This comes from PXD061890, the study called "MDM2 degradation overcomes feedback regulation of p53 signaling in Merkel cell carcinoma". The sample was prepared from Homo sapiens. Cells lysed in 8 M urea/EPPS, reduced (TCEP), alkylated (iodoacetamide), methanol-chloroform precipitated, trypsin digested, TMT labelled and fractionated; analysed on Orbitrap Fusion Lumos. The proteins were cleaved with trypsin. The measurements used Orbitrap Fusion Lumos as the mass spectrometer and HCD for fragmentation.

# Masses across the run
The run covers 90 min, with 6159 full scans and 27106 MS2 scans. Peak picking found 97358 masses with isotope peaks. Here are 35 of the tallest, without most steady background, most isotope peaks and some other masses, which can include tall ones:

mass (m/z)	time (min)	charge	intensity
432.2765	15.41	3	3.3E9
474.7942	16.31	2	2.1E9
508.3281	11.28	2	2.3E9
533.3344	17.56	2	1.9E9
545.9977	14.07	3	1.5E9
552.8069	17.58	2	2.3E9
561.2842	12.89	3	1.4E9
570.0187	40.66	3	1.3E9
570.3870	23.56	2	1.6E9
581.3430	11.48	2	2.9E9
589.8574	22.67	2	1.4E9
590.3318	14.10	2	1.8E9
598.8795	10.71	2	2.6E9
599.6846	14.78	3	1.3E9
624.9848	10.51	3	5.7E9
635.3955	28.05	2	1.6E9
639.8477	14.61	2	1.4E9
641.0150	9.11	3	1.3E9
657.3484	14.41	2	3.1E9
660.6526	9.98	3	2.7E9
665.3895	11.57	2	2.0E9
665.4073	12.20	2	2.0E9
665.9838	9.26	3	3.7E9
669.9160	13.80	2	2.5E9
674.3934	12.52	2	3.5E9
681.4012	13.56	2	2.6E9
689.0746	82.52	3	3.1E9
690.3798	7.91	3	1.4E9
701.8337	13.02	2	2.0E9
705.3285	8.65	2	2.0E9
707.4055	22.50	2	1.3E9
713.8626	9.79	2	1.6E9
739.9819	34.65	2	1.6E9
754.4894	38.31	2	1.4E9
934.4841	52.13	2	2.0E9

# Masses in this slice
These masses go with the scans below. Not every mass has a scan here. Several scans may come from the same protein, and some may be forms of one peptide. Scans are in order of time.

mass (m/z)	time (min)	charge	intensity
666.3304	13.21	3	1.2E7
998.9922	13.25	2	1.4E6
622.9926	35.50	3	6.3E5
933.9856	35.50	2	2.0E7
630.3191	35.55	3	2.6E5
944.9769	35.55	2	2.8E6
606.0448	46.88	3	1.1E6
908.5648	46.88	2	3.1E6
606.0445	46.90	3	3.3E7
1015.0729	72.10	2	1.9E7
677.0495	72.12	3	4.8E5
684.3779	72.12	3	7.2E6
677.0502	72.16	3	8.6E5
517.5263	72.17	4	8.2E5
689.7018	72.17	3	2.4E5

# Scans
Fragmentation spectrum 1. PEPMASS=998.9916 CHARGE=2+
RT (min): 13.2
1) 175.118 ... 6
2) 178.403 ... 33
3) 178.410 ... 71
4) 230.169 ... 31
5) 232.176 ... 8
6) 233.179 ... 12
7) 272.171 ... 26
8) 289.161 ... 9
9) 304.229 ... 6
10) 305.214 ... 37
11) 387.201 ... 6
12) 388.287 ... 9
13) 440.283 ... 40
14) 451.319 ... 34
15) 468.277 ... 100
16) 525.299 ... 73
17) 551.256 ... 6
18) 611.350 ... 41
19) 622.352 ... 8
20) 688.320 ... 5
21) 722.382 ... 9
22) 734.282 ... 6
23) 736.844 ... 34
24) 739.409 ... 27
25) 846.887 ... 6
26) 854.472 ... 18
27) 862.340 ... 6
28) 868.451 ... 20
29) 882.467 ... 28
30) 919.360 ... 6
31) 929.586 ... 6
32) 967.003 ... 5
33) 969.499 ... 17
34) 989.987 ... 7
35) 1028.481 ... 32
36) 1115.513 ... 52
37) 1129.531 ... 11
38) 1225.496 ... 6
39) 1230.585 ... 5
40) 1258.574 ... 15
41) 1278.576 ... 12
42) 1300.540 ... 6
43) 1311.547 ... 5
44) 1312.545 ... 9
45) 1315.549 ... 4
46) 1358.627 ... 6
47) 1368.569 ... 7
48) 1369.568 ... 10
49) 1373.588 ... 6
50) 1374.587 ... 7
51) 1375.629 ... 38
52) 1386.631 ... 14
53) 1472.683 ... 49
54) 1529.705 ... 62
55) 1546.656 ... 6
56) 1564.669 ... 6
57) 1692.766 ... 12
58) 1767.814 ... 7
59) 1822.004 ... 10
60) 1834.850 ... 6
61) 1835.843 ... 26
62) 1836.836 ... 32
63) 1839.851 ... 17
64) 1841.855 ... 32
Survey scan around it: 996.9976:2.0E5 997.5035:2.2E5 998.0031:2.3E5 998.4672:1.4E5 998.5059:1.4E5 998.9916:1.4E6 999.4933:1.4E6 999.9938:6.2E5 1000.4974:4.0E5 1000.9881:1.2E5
Best hit: [TMTpro]-YGPPYSC[Carbamidomethyl]EQC[Carbamidomethyl]K[TMTpro]
Chance of being right: 0.99
Lower-ranked matches: -
Ions assigned:
305.214: tag ion
440.283: a1
451.319: y1
468.277: b1
525.299: b2
611.350: y2
622.352: b3
688.320: y8++
722.382: y3-NH3
734.282: internal-PPYSC[Carbamidomethyl]E
736.844: y9++
739.409: y3
854.472: a5
868.451: y4
882.467: b5
969.499: b6
989.987: prec-H2O++
1028.481: y5
1115.513: y6
1129.531: b7
1230.585: a8
1258.574: b8
1278.576: y7
1358.627: a9
1375.629: y8
1386.631: b9
1472.683: y9
1529.705: y10
1546.656: b10

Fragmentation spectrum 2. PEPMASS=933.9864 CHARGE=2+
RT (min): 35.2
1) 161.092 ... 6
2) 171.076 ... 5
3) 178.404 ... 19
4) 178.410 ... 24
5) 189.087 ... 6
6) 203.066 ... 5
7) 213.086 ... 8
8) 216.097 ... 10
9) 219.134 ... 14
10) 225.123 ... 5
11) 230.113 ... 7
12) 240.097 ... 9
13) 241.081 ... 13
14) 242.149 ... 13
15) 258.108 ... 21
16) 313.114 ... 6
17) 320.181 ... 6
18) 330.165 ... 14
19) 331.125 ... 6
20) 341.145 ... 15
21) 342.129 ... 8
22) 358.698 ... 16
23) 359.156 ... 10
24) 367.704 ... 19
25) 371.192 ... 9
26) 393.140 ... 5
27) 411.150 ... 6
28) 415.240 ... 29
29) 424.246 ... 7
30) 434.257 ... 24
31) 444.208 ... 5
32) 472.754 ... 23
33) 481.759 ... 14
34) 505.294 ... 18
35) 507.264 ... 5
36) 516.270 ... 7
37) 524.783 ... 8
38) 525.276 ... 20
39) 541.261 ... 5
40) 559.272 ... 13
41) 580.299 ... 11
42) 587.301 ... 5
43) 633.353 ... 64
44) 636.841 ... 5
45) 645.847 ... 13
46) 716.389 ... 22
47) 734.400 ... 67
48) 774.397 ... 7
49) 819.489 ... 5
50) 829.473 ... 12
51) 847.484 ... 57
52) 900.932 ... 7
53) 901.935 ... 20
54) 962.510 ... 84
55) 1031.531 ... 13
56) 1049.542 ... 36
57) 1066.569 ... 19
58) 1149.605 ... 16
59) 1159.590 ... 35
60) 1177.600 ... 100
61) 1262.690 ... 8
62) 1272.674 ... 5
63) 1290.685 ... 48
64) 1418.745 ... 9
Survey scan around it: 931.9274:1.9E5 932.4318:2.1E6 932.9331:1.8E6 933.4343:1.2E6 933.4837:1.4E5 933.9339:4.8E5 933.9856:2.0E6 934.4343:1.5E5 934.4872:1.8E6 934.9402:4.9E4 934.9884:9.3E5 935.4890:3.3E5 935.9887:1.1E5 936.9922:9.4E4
Best hit: [TMTpro]-EAQTLDSQIQETSI
Chance of being right: 0.99
Lower-ranked matches: -
Ions assigned:
161.092: internal-TS-CO
171.076: internal-TS-H2O
189.087: internal-TS
203.066: internal-DS
216.097: internal-SQ
219.134: y2
230.113: internal-QT
240.097: internal-QE-H2O
242.149: internal-QI
258.108: internal-QE
313.114: internal-DSQ-H2O
320.181: y3
330.165: internal-TLD
331.125: internal-DSQ
341.145: internal-QET-H2O
359.156: internal-QET
371.192: internal-IQE
434.257: b1
444.208: internal-LDSQ
505.294: b2
559.272: y5-H2O
633.353: b3
716.389: b4-H2O
734.400: b4
819.489: a5
829.473: b5-H2O
847.484: b5
962.510: b6
1031.531: b7-H2O
1049.542: b7
1149.605: a8
1159.590: b8-H2O
1177.600: b8
1262.690: a9
1272.674: b9-H2O
1290.685: b9
1418.745: b10

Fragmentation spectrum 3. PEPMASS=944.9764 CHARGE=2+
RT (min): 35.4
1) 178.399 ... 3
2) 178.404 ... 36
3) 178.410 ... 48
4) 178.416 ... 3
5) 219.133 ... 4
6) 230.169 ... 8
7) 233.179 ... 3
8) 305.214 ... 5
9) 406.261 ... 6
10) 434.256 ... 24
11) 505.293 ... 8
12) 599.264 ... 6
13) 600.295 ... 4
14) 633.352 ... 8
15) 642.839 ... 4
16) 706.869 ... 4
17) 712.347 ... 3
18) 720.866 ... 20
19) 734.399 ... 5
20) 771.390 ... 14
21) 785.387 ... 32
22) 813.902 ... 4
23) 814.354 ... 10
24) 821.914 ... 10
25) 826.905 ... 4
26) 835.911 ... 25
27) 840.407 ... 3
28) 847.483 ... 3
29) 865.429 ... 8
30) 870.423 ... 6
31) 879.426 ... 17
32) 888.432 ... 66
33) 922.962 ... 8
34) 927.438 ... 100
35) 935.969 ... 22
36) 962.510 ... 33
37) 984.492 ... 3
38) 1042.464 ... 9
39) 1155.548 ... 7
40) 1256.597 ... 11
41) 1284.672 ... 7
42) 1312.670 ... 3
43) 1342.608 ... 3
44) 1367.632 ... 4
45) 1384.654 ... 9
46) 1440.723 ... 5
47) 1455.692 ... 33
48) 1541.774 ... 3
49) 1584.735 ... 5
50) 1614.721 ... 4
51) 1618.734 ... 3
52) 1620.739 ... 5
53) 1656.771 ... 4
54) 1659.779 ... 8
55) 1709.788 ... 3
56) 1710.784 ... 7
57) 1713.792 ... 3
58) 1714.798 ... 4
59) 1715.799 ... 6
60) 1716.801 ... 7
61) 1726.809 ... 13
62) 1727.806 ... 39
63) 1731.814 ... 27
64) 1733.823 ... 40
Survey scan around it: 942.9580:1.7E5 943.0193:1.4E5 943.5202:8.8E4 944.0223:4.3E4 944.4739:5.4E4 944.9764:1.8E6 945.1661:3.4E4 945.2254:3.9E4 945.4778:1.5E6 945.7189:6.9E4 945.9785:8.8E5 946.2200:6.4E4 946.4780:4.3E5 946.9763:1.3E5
Against scan 2, this peptide measures about 21.98 Da heavier. Recurring here: scan 2's b1, b2, b3, b4, b5, b6 and y2.
Best hit: [TMTpro]-EAQTLDSQIQETSI, carrying a sodium ion in place of a proton (+21.982 Da) at an undetermined site
Chance of being right: 0.90
Lower-ranked matches: -
Ions assigned:
219.133: y2
305.214: tag ion
406.261: a1
434.256: b1
505.293: b2
599.264: y5
633.352: b3
712.347: y6
734.399: b4
840.407: y7
847.483: b5
927.438: y8
935.969: prec-H2O++
962.510: b6
1042.464: y9
1155.548: y10
1256.597: y11
1367.632: y12-NH3
1384.654: y12
1455.692: y13

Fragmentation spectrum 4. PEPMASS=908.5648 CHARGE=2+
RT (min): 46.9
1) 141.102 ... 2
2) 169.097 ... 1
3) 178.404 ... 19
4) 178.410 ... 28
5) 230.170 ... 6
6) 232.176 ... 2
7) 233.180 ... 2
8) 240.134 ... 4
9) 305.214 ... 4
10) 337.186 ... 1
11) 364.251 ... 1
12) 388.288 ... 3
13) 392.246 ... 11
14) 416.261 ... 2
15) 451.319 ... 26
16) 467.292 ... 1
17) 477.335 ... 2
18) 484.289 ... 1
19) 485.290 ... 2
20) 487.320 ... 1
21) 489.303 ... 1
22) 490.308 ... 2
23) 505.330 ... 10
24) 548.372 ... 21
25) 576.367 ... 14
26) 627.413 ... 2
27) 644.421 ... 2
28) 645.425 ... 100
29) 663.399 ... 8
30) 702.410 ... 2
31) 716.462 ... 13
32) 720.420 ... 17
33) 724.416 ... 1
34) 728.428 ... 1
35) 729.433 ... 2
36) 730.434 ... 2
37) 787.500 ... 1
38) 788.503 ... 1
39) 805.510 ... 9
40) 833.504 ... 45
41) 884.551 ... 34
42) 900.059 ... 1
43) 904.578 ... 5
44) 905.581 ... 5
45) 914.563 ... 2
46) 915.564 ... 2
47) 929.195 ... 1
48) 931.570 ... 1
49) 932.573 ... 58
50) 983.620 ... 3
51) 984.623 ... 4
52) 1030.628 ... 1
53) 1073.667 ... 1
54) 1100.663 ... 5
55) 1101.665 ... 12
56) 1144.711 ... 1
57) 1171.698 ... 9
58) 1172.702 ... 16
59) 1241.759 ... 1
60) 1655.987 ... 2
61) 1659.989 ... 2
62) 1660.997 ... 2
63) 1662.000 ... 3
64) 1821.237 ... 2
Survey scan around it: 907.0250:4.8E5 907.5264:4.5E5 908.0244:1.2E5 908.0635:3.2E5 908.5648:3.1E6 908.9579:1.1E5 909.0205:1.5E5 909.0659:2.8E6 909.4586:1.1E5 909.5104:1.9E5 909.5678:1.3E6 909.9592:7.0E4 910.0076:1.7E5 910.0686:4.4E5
Best hit: [TMTpro]-SLASGLVPAAPPK[TMTpro]
Chance of being right: 0.99
Lower-ranked matches: -
Ions assigned:
141.102: internal-PA-CO
169.097: internal-PA
240.134: internal-PAA
305.214: tag ion
337.186: internal-PAAP
364.251: a1
392.246: b1
451.319: y1
477.335: a2
487.320: b2-H2O
505.330: b2
548.372: y2
576.367: b3
627.413: y3-H2O
645.425: y3
663.399: b4
702.410: b5-H2O
716.462: y4
720.420: b5
787.500: y5
805.510: a6
833.504: b6
884.551: y6
904.578: a7
914.563: b7-H2O
932.573: b7
983.620: y7
1100.663: b9
1171.698: b10

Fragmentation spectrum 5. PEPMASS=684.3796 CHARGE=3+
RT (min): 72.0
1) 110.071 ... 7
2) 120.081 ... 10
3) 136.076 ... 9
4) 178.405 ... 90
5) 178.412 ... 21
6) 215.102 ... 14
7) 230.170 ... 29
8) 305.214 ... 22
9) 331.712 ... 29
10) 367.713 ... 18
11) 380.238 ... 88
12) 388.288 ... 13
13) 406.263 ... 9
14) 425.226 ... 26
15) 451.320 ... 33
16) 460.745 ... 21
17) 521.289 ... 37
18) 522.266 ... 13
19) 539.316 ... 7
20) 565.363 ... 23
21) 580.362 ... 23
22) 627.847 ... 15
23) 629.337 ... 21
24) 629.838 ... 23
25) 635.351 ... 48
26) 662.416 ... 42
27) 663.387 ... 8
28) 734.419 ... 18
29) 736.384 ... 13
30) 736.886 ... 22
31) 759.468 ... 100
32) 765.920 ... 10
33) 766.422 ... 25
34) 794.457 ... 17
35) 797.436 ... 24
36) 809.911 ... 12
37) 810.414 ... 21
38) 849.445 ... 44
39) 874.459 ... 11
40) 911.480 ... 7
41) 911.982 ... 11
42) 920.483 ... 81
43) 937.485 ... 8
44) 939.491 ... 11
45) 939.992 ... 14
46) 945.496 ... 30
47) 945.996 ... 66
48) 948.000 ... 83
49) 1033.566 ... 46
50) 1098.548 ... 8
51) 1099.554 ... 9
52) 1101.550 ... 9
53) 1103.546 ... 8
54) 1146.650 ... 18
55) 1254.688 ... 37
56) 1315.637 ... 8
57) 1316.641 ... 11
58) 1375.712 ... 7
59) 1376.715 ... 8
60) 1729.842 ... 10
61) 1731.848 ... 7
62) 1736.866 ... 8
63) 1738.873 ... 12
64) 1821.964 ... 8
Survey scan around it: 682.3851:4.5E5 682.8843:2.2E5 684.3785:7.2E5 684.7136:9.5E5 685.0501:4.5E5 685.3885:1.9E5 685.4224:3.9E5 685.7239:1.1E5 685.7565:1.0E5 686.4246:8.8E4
Best hit: [TMTpro]-TDYIPLLDVDEK[TMTpro] with a sodium ion in place of a proton (+21.982 Da); the site is not settled
Chance of being right: 0.25
Lower-ranked matches: other (confidence 0.75)
Ions assigned:
136.076: imm(Y)
305.214: tag ion
406.263: b1
451.320: y1
521.289: b2
580.362: y2
627.847: y8++
765.920: y10++
797.436: b4
1254.688: y8

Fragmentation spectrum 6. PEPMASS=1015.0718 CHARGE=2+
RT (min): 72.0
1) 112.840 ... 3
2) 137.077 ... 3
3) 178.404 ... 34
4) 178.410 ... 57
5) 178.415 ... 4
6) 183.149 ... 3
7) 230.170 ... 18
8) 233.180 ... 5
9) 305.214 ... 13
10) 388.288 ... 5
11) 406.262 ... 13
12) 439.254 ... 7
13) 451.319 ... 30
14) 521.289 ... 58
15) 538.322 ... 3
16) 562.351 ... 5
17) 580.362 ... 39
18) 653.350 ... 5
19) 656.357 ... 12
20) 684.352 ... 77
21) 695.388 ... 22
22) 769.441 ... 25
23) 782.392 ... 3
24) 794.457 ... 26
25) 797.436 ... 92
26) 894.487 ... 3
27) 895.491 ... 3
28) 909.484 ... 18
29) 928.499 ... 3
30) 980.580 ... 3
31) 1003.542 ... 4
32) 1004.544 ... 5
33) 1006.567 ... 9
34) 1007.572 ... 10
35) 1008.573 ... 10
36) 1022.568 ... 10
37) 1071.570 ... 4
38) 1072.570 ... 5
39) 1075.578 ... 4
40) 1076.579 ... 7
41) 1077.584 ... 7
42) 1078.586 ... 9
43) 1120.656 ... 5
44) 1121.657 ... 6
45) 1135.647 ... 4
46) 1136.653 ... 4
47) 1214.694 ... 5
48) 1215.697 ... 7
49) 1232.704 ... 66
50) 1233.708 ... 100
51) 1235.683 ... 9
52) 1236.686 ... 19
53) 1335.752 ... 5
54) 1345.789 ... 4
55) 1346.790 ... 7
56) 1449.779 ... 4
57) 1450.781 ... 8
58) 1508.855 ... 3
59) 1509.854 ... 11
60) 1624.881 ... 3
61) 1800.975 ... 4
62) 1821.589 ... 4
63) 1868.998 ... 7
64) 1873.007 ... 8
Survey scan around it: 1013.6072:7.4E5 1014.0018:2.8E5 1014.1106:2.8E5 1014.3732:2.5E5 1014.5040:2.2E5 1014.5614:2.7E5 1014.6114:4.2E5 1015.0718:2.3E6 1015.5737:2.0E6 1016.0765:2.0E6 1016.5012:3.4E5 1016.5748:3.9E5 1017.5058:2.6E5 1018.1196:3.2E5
Best hit: [TMTpro]-TDYIPLLDVDEK[TMTpro]
Chance of being right: 0.99
Lower-ranked matches: -
Ions assigned:
305.214: tag ion
406.262: b1
439.254: internal-PLLD
451.319: y1
521.289: b2
538.322: internal-PLLDV
562.351: y2-H2O
580.362: y2
653.350: internal-PLLDVD
656.357: a3
684.352: b3
695.388: y3
769.441: a4
794.457: y4
797.436: b4
894.487: b5
895.491: b5 13C
909.484: y5
1007.572: b6
1008.573: b6 13C
1022.568: y6
1120.656: b7
1121.657: b7 13C
1135.647: y7
1136.653: y7 13C
1214.694: y8-H2O
1215.697: y8-H2O 13C
1232.704: y8
1235.683: b8
1345.789: y9
1449.779: b10
1508.855: y10

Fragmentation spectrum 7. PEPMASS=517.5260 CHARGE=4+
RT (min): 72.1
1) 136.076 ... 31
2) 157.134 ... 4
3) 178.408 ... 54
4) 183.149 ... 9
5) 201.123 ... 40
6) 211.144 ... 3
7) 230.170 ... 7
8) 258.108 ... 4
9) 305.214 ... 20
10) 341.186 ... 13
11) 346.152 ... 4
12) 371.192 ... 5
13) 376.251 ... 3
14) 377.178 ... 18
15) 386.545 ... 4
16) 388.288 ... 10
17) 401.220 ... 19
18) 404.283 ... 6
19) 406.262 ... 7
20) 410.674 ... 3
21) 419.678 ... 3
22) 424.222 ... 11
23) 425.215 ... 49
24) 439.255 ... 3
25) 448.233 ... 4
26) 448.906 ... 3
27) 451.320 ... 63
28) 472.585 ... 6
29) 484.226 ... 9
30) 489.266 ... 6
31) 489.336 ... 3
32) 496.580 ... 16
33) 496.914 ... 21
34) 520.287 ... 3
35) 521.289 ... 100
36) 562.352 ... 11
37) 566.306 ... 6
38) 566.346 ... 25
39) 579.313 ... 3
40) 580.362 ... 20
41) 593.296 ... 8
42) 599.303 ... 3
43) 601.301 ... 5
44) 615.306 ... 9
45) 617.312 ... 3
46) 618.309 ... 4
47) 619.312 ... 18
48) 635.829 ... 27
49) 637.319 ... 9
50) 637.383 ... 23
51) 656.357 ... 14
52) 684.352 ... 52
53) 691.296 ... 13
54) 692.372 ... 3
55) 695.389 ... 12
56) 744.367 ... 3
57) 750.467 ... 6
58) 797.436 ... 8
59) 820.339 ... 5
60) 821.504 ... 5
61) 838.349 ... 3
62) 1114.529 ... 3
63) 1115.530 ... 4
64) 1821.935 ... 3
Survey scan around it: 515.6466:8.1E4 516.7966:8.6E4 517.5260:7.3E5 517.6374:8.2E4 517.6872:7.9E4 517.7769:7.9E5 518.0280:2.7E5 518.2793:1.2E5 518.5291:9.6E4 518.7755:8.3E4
Compared with scan 6, the neutral mass is about 37.95 Da heavier. The peaks in common include scan 6's b1, b2, b3, b4, y1, y2 and y3.
Best hit: [TMTpro]-TDYIPLLDVDEK[TMTpro], carrying a calcium ion in place of two protons (+37.947 Da) at an undetermined site
Chance of being right: 0.90
Lower-ranked matches: -
Ions assigned:
136.076: imm(Y)
305.214: tag ion
406.262: b1
451.320: y1
521.289: b2
562.352: y2-H2O
580.362: y2
635.829: y8++
656.357: a3
684.352: b3
691.296: internal-PLLD[Cation:Ca]VD
692.372: y9++
695.389: y3
797.436: b4

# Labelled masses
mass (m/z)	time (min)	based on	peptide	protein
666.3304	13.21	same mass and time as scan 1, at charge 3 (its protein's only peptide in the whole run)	[TMTpro]-YGPPYSC[Carbamidomethyl]EQC[Carbamidomethyl]K[TMTpro]	FAM76A (rests on one peptide)
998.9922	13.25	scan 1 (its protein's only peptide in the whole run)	[TMTpro]-YGPPYSC[Carbamidomethyl]EQC[Carbamidomethyl]K[TMTpro]	FAM76A (rests on one peptide)
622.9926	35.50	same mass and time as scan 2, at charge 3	[TMTpro]-EAQTLDSQIQETSI	MAP4
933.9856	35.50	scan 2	[TMTpro]-EAQTLDSQIQETSI	MAP4
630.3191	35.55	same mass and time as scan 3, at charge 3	[TMTpro]-EAQTLDSQIQETSI with a sodium ion in place of a proton (+21.982 Da) (unlocalised)	MAP4
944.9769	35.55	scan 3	[TMTpro]-EAQTLDSQIQETSI with a sodium ion in place of a proton (+21.982 Da); the site is not settled	MAP4
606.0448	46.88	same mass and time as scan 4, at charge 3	[TMTpro]-SLASGLVPAAPPK[TMTpro]	MAP4
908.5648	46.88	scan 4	[TMTpro]-SLASGLVPAAPPK[TMTpro]	MAP4
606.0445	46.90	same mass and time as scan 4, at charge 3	[TMTpro]-SLASGLVPAAPPK[TMTpro]	MAP4
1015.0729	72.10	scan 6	[TMTpro]-TDYIPLLDVDEK[TMTpro]	MAP4
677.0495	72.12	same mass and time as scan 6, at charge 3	[TMTpro]-TDYIPLLDVDEK[TMTpro]	MAP4
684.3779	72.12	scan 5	[TMTpro]-TDYIPLLDVDEK[TMTpro] with a sodium ion in place of a proton (+21.982 Da) (unlocalised) (only a guess)	MAP4, if the peptide is right
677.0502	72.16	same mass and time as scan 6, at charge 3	[TMTpro]-TDYIPLLDVDEK[TMTpro]	MAP4
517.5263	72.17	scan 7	[TMTpro]-TDYIPLLDVDEK[TMTpro] with a calcium ion in place of two protons (+37.947 Da) (unlocalised)	MAP4
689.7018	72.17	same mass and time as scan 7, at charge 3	[TMTpro]-TDYIPLLDVDEK[TMTpro] + a calcium ion in place of two protons (+37.947 Da) (site open)	MAP4

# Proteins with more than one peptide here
- Scans 2, 3, 4, 6 and 7: 3 peptides of Microtubule-associated protein 4 (MAP4, P27816). These scans cover residues 45-56, 742-754 and 1139-1152 of its 1152 residues. Scan 5 may belong here too.